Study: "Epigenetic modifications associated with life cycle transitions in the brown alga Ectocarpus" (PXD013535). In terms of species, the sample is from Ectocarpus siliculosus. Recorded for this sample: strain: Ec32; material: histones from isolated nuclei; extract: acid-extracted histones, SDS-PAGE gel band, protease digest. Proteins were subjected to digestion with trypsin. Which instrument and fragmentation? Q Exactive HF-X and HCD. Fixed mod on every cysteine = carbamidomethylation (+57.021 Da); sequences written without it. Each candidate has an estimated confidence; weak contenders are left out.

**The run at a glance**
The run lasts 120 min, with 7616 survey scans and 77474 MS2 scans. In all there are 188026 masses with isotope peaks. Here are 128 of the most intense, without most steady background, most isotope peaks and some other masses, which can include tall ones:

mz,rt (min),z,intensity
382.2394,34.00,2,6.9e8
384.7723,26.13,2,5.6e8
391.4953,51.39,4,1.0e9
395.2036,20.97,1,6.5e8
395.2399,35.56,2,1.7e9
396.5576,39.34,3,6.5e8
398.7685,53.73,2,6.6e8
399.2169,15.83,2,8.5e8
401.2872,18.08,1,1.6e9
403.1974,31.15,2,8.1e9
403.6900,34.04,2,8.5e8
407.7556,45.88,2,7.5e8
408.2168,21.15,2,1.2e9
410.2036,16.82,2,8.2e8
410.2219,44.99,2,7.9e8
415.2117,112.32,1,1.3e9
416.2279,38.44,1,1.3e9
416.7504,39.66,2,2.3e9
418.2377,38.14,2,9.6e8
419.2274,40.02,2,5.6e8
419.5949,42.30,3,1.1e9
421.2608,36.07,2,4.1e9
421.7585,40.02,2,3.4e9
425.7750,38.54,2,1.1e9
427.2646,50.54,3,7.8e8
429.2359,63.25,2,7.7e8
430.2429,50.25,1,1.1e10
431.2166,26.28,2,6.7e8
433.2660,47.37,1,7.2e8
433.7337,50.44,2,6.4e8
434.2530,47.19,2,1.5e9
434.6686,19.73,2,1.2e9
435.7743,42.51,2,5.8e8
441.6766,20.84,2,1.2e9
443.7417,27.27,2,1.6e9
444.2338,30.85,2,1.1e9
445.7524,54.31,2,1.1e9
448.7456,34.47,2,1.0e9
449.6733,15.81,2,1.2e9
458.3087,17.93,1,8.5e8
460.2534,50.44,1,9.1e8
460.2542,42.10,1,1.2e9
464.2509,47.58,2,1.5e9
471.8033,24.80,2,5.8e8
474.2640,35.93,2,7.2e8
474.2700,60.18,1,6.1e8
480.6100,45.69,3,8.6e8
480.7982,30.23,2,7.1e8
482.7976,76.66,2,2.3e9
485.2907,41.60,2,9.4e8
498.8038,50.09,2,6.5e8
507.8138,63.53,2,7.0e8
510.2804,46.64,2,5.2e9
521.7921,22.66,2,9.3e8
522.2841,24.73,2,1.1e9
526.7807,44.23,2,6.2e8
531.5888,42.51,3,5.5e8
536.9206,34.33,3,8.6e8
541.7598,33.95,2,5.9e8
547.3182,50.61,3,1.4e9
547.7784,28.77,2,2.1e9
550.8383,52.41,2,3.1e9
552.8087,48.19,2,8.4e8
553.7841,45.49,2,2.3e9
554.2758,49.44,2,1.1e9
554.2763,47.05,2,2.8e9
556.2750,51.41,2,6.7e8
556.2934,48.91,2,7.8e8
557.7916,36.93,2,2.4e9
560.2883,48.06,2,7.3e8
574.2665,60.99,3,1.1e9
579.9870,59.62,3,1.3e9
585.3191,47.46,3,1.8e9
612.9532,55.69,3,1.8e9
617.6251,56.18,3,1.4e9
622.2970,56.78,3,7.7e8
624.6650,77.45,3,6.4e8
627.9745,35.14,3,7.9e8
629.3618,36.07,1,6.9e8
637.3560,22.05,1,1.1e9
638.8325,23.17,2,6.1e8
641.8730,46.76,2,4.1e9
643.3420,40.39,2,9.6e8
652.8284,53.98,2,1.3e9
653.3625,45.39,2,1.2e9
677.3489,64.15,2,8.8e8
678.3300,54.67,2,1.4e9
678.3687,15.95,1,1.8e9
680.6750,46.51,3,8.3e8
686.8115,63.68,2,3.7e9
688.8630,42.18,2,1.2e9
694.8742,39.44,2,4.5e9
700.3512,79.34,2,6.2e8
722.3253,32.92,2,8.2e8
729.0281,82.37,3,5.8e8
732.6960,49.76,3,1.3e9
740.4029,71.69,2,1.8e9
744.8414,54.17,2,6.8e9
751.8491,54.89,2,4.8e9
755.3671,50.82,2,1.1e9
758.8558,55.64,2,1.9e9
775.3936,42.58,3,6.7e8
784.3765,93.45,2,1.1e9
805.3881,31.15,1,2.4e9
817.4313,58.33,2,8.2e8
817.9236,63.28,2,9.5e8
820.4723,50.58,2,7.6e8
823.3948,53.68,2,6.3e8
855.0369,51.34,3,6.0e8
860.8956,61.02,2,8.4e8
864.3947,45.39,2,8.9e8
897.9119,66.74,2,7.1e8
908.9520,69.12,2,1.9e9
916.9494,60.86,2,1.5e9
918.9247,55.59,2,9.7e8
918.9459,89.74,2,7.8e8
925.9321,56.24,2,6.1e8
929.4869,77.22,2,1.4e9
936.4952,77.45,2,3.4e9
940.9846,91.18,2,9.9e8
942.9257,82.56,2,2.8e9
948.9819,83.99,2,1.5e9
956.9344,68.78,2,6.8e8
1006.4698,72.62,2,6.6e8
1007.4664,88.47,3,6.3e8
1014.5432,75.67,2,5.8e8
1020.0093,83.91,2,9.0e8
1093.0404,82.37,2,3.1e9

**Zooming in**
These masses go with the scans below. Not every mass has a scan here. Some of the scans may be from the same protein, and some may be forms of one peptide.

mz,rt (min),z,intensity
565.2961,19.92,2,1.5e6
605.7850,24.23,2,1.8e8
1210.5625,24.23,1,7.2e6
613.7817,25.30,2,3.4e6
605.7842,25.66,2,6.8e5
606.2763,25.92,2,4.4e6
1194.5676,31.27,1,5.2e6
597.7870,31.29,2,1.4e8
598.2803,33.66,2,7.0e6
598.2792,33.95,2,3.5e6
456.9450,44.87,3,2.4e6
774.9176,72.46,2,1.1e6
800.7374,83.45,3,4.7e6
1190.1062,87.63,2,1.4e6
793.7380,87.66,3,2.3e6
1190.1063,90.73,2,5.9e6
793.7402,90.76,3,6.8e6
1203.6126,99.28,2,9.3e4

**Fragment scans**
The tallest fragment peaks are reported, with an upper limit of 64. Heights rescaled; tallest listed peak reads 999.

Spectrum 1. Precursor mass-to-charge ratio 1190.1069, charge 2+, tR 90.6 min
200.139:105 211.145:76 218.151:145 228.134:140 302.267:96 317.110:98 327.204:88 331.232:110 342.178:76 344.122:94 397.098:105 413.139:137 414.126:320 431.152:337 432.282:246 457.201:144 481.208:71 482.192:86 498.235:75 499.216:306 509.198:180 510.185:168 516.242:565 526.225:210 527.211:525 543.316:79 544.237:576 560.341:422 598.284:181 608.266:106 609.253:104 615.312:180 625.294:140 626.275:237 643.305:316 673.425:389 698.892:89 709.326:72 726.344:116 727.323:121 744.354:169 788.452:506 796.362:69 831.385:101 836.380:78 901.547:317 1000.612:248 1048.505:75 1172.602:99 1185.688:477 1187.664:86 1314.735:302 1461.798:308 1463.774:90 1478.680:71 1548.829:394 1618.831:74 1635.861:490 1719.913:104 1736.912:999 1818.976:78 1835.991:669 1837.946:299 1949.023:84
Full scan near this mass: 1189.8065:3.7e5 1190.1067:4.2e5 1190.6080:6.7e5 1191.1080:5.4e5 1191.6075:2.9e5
Possible peptides:
#1 SN(deam)NNIVTSSFEGQVIDIQTLAK, 60%
#2 SNN(deam)NIVTSSFEGQVIDIQTLAK, 40%
Positional isomers that this scan does not fully resolve.
Source protein: Cytochrome f (petA, D1J7B1)
Interpreted peaks (top candidate):
y2 +AK	218.151
y3 +L	331.232
y4 +T	432.282
y5 +Q	560.341
y6 +I	673.425
y7 +D	788.452
y9 +VI	1000.612
y11 +GQ	1185.688
y12 +E	1314.735
y13 +F	1461.798
y14 +S	1548.829
y15 +S	1635.861
y16 +T	1736.912
y17 +V	1835.991
b3 +SN(deam)N	317.110
b4 +N	431.152
b5 +I	544.237
b6 +V	643.305
b7 +T	744.354
b8 +S	831.385
b14	1478.680
y2-H2O	200.139
y5-NH3	543.316
y15-NH3	1618.831
b4-H2O	413.139
b4-NH3	414.126
b5-H2O	526.225
b5-NH3	527.211
b6-H2O	625.294
b6-NH3	626.275
b7-H2O	726.344
b7-NH3	727.323
a5	516.242
a6	615.312
int NI	228.134
int NIV	327.204
int NNI	342.178
int N(deam)NN	344.122

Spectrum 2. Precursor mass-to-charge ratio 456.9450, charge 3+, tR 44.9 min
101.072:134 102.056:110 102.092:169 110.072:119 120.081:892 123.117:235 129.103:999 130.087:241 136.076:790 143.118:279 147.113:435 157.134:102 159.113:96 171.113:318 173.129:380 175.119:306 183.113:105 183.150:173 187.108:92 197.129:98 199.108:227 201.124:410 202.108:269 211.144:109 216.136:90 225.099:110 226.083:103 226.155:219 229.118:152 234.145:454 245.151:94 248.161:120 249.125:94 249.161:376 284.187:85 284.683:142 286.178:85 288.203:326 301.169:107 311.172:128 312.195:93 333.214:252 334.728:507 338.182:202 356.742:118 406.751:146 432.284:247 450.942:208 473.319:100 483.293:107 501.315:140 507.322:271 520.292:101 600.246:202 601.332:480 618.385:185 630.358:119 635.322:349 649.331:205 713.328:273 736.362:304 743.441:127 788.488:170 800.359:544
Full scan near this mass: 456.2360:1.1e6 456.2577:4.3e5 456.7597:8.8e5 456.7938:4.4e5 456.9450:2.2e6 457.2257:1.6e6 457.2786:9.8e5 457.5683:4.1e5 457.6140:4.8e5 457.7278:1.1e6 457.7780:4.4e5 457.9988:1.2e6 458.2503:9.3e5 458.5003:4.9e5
Possible peptides:
#1 QNIPKGLSVVVSK, 99%
Source protein: Cytochrome f (petA, D1J7B1)
Interpreted peaks:
y1 +K	147.113
y2 +S	234.145
y3 +V	333.214
y4 +V	432.284
y6 +SV	618.385
y8 +GL	788.488
y10^2+ +PK	507.322
y1-H2O	129.103
y1-NH3	130.087
y2-H2O	216.136
b2-H2O	225.099
b2-NH3	226.083
b3-H2O	338.182
b6-NH3^2+	311.172
a1	101.072
parent-H2O^3+	450.942
int SVV	286.178
int PKGLS	483.293

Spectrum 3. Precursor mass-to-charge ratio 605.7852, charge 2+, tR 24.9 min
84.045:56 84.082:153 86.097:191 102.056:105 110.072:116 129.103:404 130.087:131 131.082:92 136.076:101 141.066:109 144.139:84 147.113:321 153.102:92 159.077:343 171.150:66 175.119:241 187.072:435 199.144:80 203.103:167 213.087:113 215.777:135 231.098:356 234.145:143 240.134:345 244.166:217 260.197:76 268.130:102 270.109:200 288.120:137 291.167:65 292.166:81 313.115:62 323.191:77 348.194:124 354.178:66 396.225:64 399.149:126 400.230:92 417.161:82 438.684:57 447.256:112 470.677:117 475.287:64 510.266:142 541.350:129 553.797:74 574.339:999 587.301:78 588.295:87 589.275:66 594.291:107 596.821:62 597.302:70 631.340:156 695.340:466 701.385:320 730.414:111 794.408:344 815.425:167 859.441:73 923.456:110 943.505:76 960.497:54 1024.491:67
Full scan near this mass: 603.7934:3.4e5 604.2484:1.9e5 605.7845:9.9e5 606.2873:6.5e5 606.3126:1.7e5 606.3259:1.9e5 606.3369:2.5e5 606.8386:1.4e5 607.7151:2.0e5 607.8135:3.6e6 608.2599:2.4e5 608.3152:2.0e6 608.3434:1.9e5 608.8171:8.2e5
Possible peptides:
#1 GETEVTM(ox)VNSK, 99%
Source protein: Cytochrome f (petA, D1J7B1)
Interpreted peaks:
y1 +K	147.113
y2 +S	234.145
y4 +VN	447.256
y5 +M(ox)	594.291
y6 +T	695.340
y7 +V	794.408
y8 +E	923.456
y9 +T	1024.491
b2 +GE	187.072
b3 +T	288.120
b4 +E	417.161
y1-H2O	129.103
y1-NH3	130.087
y6-CH4SO	631.340
y7-CH4SO	730.414
y9-CH4SO	960.497
b3-H2O	270.109
b4-H2O	399.149
a2	159.077
Imm-E-H2O	84.045
Imm-K-NH3	84.082
Imm-E	102.056

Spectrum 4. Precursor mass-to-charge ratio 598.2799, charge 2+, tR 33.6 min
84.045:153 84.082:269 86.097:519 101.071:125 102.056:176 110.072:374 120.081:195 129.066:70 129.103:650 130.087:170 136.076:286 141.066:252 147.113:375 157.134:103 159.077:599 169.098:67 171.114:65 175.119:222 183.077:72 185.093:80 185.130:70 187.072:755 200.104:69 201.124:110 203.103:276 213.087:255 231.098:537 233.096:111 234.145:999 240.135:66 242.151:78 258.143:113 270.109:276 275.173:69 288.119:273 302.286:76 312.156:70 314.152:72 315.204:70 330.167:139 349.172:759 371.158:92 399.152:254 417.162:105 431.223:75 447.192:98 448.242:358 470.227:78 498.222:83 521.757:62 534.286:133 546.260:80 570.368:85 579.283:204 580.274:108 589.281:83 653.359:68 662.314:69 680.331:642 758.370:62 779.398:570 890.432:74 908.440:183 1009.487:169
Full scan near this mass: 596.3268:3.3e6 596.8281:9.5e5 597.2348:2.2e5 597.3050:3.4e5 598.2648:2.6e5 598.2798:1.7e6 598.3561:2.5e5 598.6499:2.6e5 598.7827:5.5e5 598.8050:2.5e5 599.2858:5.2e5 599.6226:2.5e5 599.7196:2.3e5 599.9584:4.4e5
Compared with scan 3, this peptide measures about 15.01 Da lighter. Shared peaks include scan 3's b2, b3, b4, y1 and y2. Moved by the same mass: scan 3's y5 to 579.283, y6 to 680.331, y7 to 779.398, y8 to 908.440, y9 to 1009.487.
Possible peptides:
#1 GETEVTMVN(deam)SK, 99%
Source protein: Cytochrome f (petA, D1J7B1)
Interpreted peaks:
y1 +K	147.113
y2 +S	234.145
y3 +N(deam)	349.172
y4 +V	448.242
y5 +M	579.283
y6 +T	680.331
y7 +V	779.398
y8 +E	908.440
y9 +T	1009.487
b2 +GE	187.072
b3 +T	288.119
b4 +E	417.162
y1-H2O	129.103
y1-NH3	130.087
y6-H2O	662.314
y8-H2O	890.432
b3-H2O	270.109
b4-H2O	399.152
b5-H2O	498.222
a2	159.077
parent-H2O^2+	589.281
int VT	201.124
int ET-CO	203.103
int ET-H2O	213.087
int ET	231.098
int TM	233.096
int TEV-H2O	312.156
int TEV	330.167
int TMVN(deam)	447.192
Imm-E-H2O	84.045
Imm-K-NH3	84.082
Imm-E	102.056

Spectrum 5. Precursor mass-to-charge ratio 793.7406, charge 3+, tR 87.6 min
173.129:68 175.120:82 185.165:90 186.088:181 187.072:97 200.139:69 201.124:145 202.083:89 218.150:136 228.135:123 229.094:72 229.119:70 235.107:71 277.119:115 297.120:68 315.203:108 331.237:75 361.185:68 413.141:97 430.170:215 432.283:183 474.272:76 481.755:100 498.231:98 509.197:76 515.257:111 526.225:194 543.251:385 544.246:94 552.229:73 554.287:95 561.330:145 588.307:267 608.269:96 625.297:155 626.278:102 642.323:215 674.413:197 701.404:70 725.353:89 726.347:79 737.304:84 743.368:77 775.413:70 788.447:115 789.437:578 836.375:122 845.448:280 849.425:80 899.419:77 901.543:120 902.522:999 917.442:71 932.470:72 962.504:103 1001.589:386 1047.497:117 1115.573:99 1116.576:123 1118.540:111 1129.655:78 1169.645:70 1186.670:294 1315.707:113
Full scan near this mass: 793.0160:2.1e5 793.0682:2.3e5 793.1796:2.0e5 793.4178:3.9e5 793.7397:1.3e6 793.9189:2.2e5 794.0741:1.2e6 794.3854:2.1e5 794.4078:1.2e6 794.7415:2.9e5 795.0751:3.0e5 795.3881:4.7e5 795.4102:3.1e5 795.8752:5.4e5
Possible peptides:
#1 SNNNIVTSSFEGQVIDIQ(deam)TLAK, 99%
Source protein: Cytochrome f (petA, D1J7B1)
Interpreted peaks:
y2 +AK	218.150
y3 +L	331.237
y4 +T	432.283
y5 +Q(deam)	561.330
y6 +I	674.413
y7 +D	789.437
y8 +I	902.522
y9 +V	1001.589
y10 +Q	1129.655
y11 +G	1186.670
y12 +E	1315.707
y14^2+ +SF	775.413
b2 +SN	202.083
b4 +NN	430.170
b5 +I	543.251
b6 +V	642.323
b7 +T	743.368
b9 +SS	917.442
y2-H2O	200.139
y2-NH3	201.124
y11-NH3	1169.645
b4-NH3	413.141
b5-NH3	526.225
b6-NH3	625.297
b7-H2O	725.353
b7-NH3	726.347
b9-H2O	899.419
a5	515.257
int GQ	186.088
int EG	187.072
int NI	228.135
int NN	229.094
int ID	229.119
int SF	235.107
int FE	277.119

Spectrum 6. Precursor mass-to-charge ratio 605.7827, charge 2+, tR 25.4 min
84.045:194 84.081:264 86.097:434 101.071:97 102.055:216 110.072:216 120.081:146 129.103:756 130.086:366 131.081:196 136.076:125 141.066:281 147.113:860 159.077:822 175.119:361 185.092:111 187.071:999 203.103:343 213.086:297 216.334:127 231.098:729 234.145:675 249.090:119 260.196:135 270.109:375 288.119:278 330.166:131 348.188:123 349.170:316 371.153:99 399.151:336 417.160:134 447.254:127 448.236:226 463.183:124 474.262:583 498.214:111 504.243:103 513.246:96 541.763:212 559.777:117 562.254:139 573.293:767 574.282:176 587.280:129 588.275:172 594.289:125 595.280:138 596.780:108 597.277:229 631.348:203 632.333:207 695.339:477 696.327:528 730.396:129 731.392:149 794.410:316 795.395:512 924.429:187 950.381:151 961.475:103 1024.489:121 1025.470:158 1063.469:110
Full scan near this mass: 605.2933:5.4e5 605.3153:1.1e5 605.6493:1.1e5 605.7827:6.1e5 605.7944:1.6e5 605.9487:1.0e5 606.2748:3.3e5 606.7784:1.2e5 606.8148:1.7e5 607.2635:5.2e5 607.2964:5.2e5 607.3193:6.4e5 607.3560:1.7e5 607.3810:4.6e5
Same precursor as scan 3. The peaks in common include scan 3's b4, y1, y2, y4, y5, y6, y7 and y9.
Possible peptides:
#1 GETEVTM(ox)VNSK, 99%
Source protein: Cytochrome f (petA, D1J7B1)
Interpreted peaks:
y1 +K	147.113
y2 +S	234.145
y3 +N	348.188
y4 +V	447.254
y5 +M(ox)	594.289
y6 +T	695.339
y7 +V	794.410
y9 +TE	1024.489
b2 +GE	187.071
b3 +T	288.119
b4 +E	417.160
y1-H2O	129.103
y1-NH3	130.086
y9-NH3^2+	504.243
b3-H2O	270.109
b4-H2O	399.151
b5-H2O	498.214
a2	159.077
parent-H2O^2+	596.780
parent-NH3^2+	597.277
int TEV	330.166
Imm-E-H2O	84.045
Imm-K-NH3	84.081
Imm-E	102.055

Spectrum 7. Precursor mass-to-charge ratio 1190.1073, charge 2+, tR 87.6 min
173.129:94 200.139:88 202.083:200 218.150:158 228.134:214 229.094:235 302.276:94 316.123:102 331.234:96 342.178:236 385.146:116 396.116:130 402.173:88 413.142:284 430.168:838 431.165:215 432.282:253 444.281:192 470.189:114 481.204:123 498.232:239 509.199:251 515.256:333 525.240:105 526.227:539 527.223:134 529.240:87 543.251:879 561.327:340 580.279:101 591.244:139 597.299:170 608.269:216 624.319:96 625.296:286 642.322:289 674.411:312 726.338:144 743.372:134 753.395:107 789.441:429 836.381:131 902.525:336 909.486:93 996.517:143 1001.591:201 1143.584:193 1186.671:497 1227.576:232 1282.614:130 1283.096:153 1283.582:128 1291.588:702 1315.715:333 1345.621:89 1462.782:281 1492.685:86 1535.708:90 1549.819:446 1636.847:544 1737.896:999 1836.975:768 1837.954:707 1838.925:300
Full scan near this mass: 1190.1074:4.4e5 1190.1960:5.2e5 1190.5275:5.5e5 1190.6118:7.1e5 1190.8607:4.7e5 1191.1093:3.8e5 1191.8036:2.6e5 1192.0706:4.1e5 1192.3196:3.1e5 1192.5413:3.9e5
The same neutral mass as scan 5, at another charge and at about the same time. Recurring here: scan 5's y4, y5, y6, y7, y8, y9, y11 and y12.
Possible peptides:
#1 SNNNIVTSSFEGQVIDIQ(deam)TLAK, 99%
Source protein: Cytochrome f (petA, D1J7B1)
Interpreted peaks:
y2 +AK	218.150
y3 +L	331.234
y4 +T	432.282
y5 +Q(deam)	561.327
y6 +I	674.411
y7 +D	789.441
y8 +I	902.525
y9 +V	1001.591
y11 +GQ	1186.671
y12 +E	1315.715
y13 +F	1462.782
y14 +S	1549.819
y15 +S	1636.847
y16 +T	1737.896
y17 +V	1836.975
b2 +SN	202.083
b3 +N	316.123
b4 +N	430.168
b5 +I	543.251
b6 +V	642.322
b7 +T	743.372
y2-H2O	200.139
b4-NH3	413.142
b5-H2O	525.240
b5-NH3	526.227
b6-H2O	624.319
b6-NH3	625.296
b7-NH3	726.338
a4	402.173
a5	515.256
int NI	228.134
int NN	229.094
int NNI	342.178

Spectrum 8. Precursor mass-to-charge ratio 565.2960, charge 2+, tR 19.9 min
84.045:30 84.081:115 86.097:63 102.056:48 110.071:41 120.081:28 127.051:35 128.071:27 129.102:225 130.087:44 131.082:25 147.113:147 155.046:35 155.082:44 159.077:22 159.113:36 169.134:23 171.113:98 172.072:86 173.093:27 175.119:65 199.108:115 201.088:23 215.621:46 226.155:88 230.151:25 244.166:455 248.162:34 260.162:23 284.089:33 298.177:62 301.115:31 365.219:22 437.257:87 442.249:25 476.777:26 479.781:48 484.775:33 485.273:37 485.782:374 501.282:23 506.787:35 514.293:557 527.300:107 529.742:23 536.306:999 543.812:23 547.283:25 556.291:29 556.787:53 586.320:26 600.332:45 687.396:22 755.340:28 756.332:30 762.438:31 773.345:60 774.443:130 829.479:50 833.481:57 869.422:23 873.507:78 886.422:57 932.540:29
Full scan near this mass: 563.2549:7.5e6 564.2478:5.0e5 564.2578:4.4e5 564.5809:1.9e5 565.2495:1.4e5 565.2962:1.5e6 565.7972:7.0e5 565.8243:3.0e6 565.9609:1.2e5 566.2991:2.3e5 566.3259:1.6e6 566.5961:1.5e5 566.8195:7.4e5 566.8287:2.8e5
Possible peptides:
#1 GNETKQ(deam)NIPK, 50%
#2 GNETKQN(deam)IPK, 45%
Positional isomers that this scan does not fully resolve.
Source protein: Cytochrome f (petA, D1J7B1)
Interpreted peaks (top candidate):
y1 +K	147.113
y2 +P	244.166
y5 +Q(deam)NI	600.332
y7 +TK	829.479
b2 +GN	172.072
b3 +E	301.115
b7	773.345
b8 +I	886.422
y1-H2O	129.102
y1-NH3	130.087
y2-H2O	226.155
b2-NH3	155.046
b3-NH3	284.089
b7-H2O	755.340
parent-H2O^2+	556.291
parent-NH3^2+	556.787
int KQ(deam)NI	485.273
Imm-E-H2O	84.045
Imm-K-NH3	84.081
Imm-L/I	86.097
Imm-E	102.056

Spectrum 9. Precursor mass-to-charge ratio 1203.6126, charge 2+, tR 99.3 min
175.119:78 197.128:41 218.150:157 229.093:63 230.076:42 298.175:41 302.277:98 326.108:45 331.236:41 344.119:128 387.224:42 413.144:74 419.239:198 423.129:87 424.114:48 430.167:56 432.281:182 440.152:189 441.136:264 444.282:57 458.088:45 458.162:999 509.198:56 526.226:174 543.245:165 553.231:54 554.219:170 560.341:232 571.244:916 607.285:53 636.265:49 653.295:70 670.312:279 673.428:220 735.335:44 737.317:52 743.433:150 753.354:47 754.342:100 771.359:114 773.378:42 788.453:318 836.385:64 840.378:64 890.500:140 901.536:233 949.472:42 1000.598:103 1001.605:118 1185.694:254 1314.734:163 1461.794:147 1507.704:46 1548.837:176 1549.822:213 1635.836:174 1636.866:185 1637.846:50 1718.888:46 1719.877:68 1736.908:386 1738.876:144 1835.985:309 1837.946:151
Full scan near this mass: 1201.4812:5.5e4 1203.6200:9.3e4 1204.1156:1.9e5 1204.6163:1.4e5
Possible peptides:
#1 (fo)-SNNNIVTSSFEGQVIDIQTLAK, 45%
#2 S(fo)NNNIVTSSFEGQVIDIQTLAK, 35%
Positional isomers that this scan does not fully resolve.
Source protein: Cytochrome f (petA, D1J7B1), if the peptide is right
Interpreted peaks (top candidate):
y2 +AK	218.150
y3 +L	331.236
y4 +T	432.281
y5 +Q	560.341
y6 +I	673.428
y7 +D	788.453
y8 +I	901.536
y9 +V	1000.598
y11 +GQ	1185.694
y12 +E	1314.734
y13 +F	1461.794
y14 +S	1548.837
y15 +S	1635.836
y16 +T	1736.908
y17 +V	1835.985
b2 +(fo)-SN	230.076
b3 +N	344.119
b4 +N	458.162
b5 +I	571.244
b6 +V	670.312
b7 +T	771.359
y16-H2O	1718.888
y16-NH3	1719.877
b3-H2O	326.108
b4-H2O	440.152
b4-NH3	441.136
b5-H2O	553.231
b5-NH3	554.219
b6-NH3	653.295
b7-H2O	753.354
b7-NH3	754.342
b8-H2O	840.378
a4	430.167
int NN	229.093
y9 isotope	1001.605

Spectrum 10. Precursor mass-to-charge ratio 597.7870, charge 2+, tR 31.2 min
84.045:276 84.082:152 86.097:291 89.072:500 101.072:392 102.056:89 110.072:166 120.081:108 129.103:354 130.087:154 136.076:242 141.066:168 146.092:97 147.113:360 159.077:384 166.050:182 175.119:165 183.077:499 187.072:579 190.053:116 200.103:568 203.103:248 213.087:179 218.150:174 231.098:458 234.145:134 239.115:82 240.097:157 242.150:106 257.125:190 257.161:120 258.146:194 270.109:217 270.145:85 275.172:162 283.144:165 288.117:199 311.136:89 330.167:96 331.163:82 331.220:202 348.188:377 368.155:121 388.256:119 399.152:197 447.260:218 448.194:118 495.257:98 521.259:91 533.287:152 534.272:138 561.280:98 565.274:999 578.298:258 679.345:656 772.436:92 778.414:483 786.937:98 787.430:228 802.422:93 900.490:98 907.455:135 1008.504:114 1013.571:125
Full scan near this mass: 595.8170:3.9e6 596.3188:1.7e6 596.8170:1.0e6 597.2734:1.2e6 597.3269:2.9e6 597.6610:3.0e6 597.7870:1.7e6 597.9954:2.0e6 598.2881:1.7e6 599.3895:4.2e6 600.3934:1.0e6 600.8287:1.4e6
Against scan 4, this peptide measures about 0.99 Da lighter. Shared peaks include that scan's b2, b3, y1 and y2. Shifted by that mass: scan 4's y3 to 348.188, y4 to 447.260, y5 to 578.298, y6 to 679.345, y7 to 778.414.
Possible peptides:
#1 GETEVTMVNSK, 99%
Source protein: Cytochrome f (petA, D1J7B1)
Interpreted peaks:
y1 +K	147.113
y2 +S	234.145
y3 +N	348.188
y4 +V	447.260
y5 +M	578.298
y6 +T	679.345
y7 +V	778.414
y8 +E	907.455
y9 +T	1008.504
b2 +GE	187.072
b3 +T	288.117
y1-H2O	129.103
y1-NH3	130.087
y3-NH3	331.163
b3-H2O	270.109
b4-H2O	399.152
a2	159.077
int TEV	330.167
Imm-E-H2O	84.045
Imm-K-NH3	84.082
Imm-E	102.056

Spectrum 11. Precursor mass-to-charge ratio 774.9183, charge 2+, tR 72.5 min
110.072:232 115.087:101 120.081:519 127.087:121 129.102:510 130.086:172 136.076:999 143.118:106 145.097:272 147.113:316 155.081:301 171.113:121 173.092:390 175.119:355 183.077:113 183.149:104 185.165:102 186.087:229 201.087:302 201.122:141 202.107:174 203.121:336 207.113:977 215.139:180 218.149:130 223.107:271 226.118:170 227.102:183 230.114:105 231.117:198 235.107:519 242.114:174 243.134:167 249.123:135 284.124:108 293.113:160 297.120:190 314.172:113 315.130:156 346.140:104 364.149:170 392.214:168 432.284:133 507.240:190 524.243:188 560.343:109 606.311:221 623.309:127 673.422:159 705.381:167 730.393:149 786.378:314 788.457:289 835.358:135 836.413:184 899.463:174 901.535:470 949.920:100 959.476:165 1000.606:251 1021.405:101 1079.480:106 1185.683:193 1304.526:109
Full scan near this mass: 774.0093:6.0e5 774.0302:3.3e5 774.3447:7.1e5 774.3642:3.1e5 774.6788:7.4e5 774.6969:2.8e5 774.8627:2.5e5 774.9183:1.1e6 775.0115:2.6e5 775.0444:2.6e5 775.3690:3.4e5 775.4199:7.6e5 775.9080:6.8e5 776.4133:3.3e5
Possible peptides:
#1 SFEGQVIDIQTLAK, 99%
Source protein: Cytochrome f (petA, D1J7B1)
Interpreted peaks:
y1 +K	147.113
y2 +A	218.149
y4 +TL	432.284
y5 +Q	560.343
y6 +I	673.422
y7 +D	788.457
y8 +I	901.535
y9 +V	1000.606
y11 +GQ	1185.683
b2 +SF	235.107
b3 +E	364.149
y1-H2O	129.102
y1-NH3	130.086
y2-NH3	201.122
b3-H2O	346.140
a2	207.113
int EGQ-H2O	297.120
int EGQ	315.130
Imm-F	120.081

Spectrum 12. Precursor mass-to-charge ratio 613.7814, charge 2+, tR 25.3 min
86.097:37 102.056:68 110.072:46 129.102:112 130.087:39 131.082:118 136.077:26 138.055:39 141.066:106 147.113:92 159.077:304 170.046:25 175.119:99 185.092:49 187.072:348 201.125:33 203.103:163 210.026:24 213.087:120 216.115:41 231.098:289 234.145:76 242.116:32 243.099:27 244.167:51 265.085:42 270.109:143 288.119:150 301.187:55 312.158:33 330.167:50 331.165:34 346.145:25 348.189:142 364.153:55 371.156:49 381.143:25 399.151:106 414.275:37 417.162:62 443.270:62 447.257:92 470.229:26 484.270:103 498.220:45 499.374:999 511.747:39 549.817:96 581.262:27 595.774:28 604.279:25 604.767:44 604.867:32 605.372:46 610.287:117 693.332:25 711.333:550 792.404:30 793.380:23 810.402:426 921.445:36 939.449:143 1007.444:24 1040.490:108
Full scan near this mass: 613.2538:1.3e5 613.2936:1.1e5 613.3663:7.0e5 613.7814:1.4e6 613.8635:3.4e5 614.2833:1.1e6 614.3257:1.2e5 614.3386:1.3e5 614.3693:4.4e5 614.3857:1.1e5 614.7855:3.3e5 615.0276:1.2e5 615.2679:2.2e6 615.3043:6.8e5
Relative to scan 10, this peptide measures about 31.99 Da heavier. Shared peaks include scan 10's b2, b3, y1, y2, y3 and y4. Shifted by that mass: that scan's y5 to 610.287, y6 to 711.333, y7 to 810.402, y8 to 939.449, y9 to 1040.490.
Possible peptides:
#1 GETEVTM(diox)VNSK, 90%
Source protein: Cytochrome f (petA, D1J7B1)
Interpreted peaks:
y1 +K	147.113
y2 +S	234.145
y3 +N	348.189
y4 +V	447.257
y5 +M(diox)	610.287
y6 +T	711.333
y7 +V	810.402
y8 +E	939.449
y8^2+	470.229
y9 +T	1040.490
b2 +GE	187.072
b3 +T	288.119
b4 +E	417.162
y1-H2O	129.102
y1-NH3	130.087
y3-NH3	331.165
y7-NH3	793.380
y9-H2O^2+	511.747
b3-H2O	270.109
b4-H2O	399.151
b5-H2O	498.220
a2	159.077
int VT	201.125
int ET-CO	203.103
int ET-H2O	213.087
int ET	231.098
int TM(diox)	265.085
int TEV-H2O	312.158
int TEV	330.167
int VTM(diox)-H2O	346.145
int VTM(diox)	364.153
Imm-E	102.056

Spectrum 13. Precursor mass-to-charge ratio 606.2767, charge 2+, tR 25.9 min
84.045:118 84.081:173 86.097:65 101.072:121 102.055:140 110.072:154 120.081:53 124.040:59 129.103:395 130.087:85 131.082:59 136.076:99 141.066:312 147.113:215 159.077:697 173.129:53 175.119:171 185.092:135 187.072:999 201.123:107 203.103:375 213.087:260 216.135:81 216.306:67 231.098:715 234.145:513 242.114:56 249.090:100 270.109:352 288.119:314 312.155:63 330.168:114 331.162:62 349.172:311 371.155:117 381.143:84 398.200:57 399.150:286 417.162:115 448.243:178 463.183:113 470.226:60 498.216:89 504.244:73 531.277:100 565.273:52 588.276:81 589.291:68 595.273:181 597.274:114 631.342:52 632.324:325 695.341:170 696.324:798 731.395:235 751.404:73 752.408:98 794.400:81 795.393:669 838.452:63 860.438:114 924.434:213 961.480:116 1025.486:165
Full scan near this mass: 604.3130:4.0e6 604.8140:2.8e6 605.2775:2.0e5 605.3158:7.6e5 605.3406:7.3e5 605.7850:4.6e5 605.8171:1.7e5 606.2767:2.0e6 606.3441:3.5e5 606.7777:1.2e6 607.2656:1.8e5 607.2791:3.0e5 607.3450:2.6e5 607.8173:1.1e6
Against scan 3, the neutral mass is about 0.98 Da heavier. Recurring here: that scan's b2, b3, b4, y1 and y2. Moved by the same mass: that scan's y4 to 448.243, y5 to 595.273, y6 to 696.324, y7 to 795.393, y8 to 924.434.
Possible peptides:
#1 GETEVTM(ox)VN(deam)SK, 99%
Source protein: Cytochrome f (petA, D1J7B1)
Interpreted peaks:
y1 +K	147.113
y2 +S	234.145
y3 +N(deam)	349.172
y4 +V	448.243
y5 +M(ox)	595.273
y6 +T	696.324
y7 +V	795.393
y7^2+	398.200
y8 +E	924.434
y9 +T	1025.486
b2 +GE	187.072
b3 +T	288.119
b4 +E	417.162
y1-H2O	129.103
y1-NH3	130.087
y2-H2O	216.135
y3-H2O	331.162
y5-CH4SO	531.277
y6-CH4SO	632.324
y7-CH4SO	731.395
y8-CH4SO	860.438
y9-CH4SO	961.480
y9-H2O^2+	504.244
b3-H2O	270.109
b4-H2O	399.150
b5-H2O	498.216
a2	159.077
parent-H2O^2+	597.274
int VT-CO	173.129
int VT	201.123
int ET-CO	203.103
int ET-H2O	213.087
int ET	231.098
int TM(ox)	249.090
int TEV-H2O	312.155
int TEV	330.168
int TM(ox)VN(deam)	463.183
Imm-E-H2O	84.045
Imm-K-NH3	84.081
Imm-E	102.055

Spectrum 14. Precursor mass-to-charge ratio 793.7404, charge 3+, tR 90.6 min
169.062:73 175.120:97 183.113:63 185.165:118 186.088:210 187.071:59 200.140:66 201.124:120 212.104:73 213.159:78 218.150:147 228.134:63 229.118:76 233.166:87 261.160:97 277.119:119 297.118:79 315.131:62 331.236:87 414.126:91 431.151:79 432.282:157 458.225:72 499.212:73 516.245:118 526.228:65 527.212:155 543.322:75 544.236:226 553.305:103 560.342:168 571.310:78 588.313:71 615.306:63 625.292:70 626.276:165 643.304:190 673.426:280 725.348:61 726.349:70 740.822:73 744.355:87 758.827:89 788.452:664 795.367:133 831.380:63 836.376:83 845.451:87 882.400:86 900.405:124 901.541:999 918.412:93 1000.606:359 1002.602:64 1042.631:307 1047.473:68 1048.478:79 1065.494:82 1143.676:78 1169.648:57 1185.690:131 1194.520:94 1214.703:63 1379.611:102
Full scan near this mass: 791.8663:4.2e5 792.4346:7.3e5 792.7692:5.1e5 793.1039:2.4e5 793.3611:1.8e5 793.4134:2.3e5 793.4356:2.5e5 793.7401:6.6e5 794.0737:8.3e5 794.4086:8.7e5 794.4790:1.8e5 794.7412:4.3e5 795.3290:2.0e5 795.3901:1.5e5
The same precursor as scan 5, but 3 min later. A modification may sit on another residue here, which would move the fragments between the two sites. Shared peaks include scan 5's y2, y3 and y4.
Possible peptides:
#1 SN(deam)NNIVTSSFEGQVIDIQTLAK, 65%
#2 SNN(deam)NIVTSSFEGQVIDIQTLAK, 20%
#3 SNNN(deam)IVTSSFEGQVIDIQTLAK, 10%
Positional isomers that this scan does not fully resolve.
Source protein: Cytochrome f (petA, D1J7B1)
Interpreted peaks (top candidate):
y2 +AK	218.150
y3 +L	331.236
y4 +T	432.282
y5 +Q	560.342
y6 +I	673.426
y7 +D	788.452
y8 +I	901.541
y9 +V	1000.606
y11 +GQ	1185.690
b4	431.151
b5 +I	544.236
b6 +V	643.304
b7 +T	744.355
b8 +S	831.380
b9 +S	918.412
b10 +F	1065.494
b11 +E	1194.520
b13 +GQ	1379.611
y2-H2O	200.140
y2-NH3	201.124
y5-NH3	543.322
b4-NH3	414.126
b5-H2O	526.228
b5-NH3	527.212
b6-H2O	625.292
b6-NH3	626.276
b7-H2O	726.349
b9-H2O	900.405
b10-H2O	1047.473
a5	516.245
a6	615.306
int EG-H2O	169.062
int IV-CO	185.165
int GQ	186.088
int EG	187.071
int IV	213.159
int NI	228.134
int ID	229.118
int FE	277.119
int EGQ-H2O	297.118
int EGQ	315.131
int DIQT	458.225
b10-H2O isotope	1048.478

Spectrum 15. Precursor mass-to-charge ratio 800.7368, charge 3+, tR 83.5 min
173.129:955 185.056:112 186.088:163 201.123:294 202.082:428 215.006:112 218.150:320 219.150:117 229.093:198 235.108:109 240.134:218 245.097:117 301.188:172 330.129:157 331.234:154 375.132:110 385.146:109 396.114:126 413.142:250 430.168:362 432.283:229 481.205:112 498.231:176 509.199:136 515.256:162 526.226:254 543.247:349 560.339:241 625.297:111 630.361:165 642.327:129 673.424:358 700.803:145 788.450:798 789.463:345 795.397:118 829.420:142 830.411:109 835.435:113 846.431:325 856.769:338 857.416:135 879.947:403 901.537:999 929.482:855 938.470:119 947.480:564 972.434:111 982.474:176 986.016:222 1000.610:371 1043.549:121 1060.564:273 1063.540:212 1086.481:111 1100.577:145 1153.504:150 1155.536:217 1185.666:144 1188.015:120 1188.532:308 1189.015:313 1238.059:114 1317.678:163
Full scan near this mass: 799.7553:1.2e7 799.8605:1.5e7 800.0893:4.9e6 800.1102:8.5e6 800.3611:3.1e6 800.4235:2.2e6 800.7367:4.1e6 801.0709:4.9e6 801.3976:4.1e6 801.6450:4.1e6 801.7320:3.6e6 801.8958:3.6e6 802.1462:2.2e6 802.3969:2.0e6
Compared with scan 7, the neutral mass is about 20.99 Da heavier. The peaks in common include scan 7's b2, b4, b5, b6, y2, y3 and y4.
Possible peptides:
#1 SNNNIVTSSFEGQVIDIQTLAK with a sodium ion in place of a proton (+21.982 Da); the site is not settled, 90%
Source protein: Cytochrome f (petA, D1J7B1)
Interpreted peaks:
y2 +AK	218.150
y3 +L	331.234
y4 +T	432.283
y5 +Q	560.339
y6 +I	673.424
y7 +D	788.450
y8 +I	901.537
y9 +V	1000.610
y15^2+	829.420
y16^2+ +T	879.947
y17^2+ +V	929.482
y18^2+ +I	986.016
b2 +SN	202.082
b4 +NN	430.168
b5 +I	543.247
b6 +V	642.327
y2-NH3	201.123
b2-NH3	185.056
b4-NH3	413.142
b5-NH3	526.226
b6-NH3	625.297
a5	515.256
int GQ	186.088
int NN	229.093
int SF	235.108

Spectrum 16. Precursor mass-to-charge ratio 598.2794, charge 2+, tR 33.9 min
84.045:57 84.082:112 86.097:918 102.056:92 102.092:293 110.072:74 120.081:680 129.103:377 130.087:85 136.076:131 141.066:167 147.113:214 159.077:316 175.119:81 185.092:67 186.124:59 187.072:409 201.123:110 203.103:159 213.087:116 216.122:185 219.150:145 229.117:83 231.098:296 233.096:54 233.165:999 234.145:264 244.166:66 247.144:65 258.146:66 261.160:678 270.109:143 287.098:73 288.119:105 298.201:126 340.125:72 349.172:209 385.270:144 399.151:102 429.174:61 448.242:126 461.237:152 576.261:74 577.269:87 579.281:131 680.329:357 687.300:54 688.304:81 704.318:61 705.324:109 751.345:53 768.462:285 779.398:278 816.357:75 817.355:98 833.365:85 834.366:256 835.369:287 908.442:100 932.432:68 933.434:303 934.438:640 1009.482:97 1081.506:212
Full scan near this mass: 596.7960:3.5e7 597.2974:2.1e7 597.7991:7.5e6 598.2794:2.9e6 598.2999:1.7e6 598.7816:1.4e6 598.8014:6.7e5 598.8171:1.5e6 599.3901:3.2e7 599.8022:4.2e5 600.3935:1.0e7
Same precursor as scan 4 and at about the same time. Shared peaks include that scan's y2, y3, y4, y5, y6, y7, y8 and y9.
Possible peptides:
#1 GETEVTMVN(deam)SK, 99%
Source protein: Cytochrome f (petA, D1J7B1)
Interpreted peaks:
y1 +K	147.113
y2 +S	234.145
y3 +N(deam)	349.172
y4 +V	448.242
y5 +M	579.281
y6 +T	680.329
y7 +V	779.398
y8 +E	908.442
y9 +T	1009.482
b2 +GE	187.072
b3 +T	288.119
y1-H2O	129.103
y1-NH3	130.087
b3-H2O	270.109
b4-H2O	399.151
a2	159.077
Imm-E-H2O	84.045
Imm-K-NH3	84.082
Imm-E	102.056

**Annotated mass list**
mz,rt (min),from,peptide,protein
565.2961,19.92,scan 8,GNETKQ(deam)NIPK (site uncertain),petA
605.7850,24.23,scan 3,GETEVTM(ox)VNSK,petA
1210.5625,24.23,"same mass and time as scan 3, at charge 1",GETEVTM(ox)VNSK,petA
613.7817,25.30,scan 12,GETEVTM(diox)VNSK,petA
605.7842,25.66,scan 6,GETEVTM(ox)VNSK,petA
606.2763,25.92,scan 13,GETEVTM(ox)VN(deam)SK,petA
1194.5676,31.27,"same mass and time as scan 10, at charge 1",GETEVTMVNSK,petA
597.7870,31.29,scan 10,GETEVTMVNSK,petA
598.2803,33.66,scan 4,GETEVTMVN(deam)SK,petA
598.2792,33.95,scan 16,GETEVTMVN(deam)SK,petA
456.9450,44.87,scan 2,QNIPKGLSVVVSK,petA
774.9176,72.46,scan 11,SFEGQVIDIQTLAK,petA
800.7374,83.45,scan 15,"SNNNIVTSSFEGQVIDIQTLAK, carrying a sodium ion in place of a proton (+21.982 Da) at an undetermined site",petA
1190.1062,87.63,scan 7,SNNNIVTSSFEGQVIDIQ(deam)TLAK,petA
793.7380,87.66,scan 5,SNNNIVTSSFEGQVIDIQ(deam)TLAK,petA
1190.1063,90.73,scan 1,SN(deam)NNIVTSSFEGQVIDIQTLAK (site uncertain),petA
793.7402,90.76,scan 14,SN(deam)NNIVTSSFEGQVIDIQTLAK (site uncertain),petA
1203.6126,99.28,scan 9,(fo)-SNNNIVTSSFEGQVIDIQTLAK (only a guess),"petA, if the peptide is right"

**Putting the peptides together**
- Scans 1, 2, 3, 4, 5, 6, 7, 8, 10, 11, 12, 13, 14, 15 and 16: 5 peptides of Cytochrome f (petA, D1J7B1). These scans cover residues 197-247 of its 315 residues. Scan 9 may belong here too.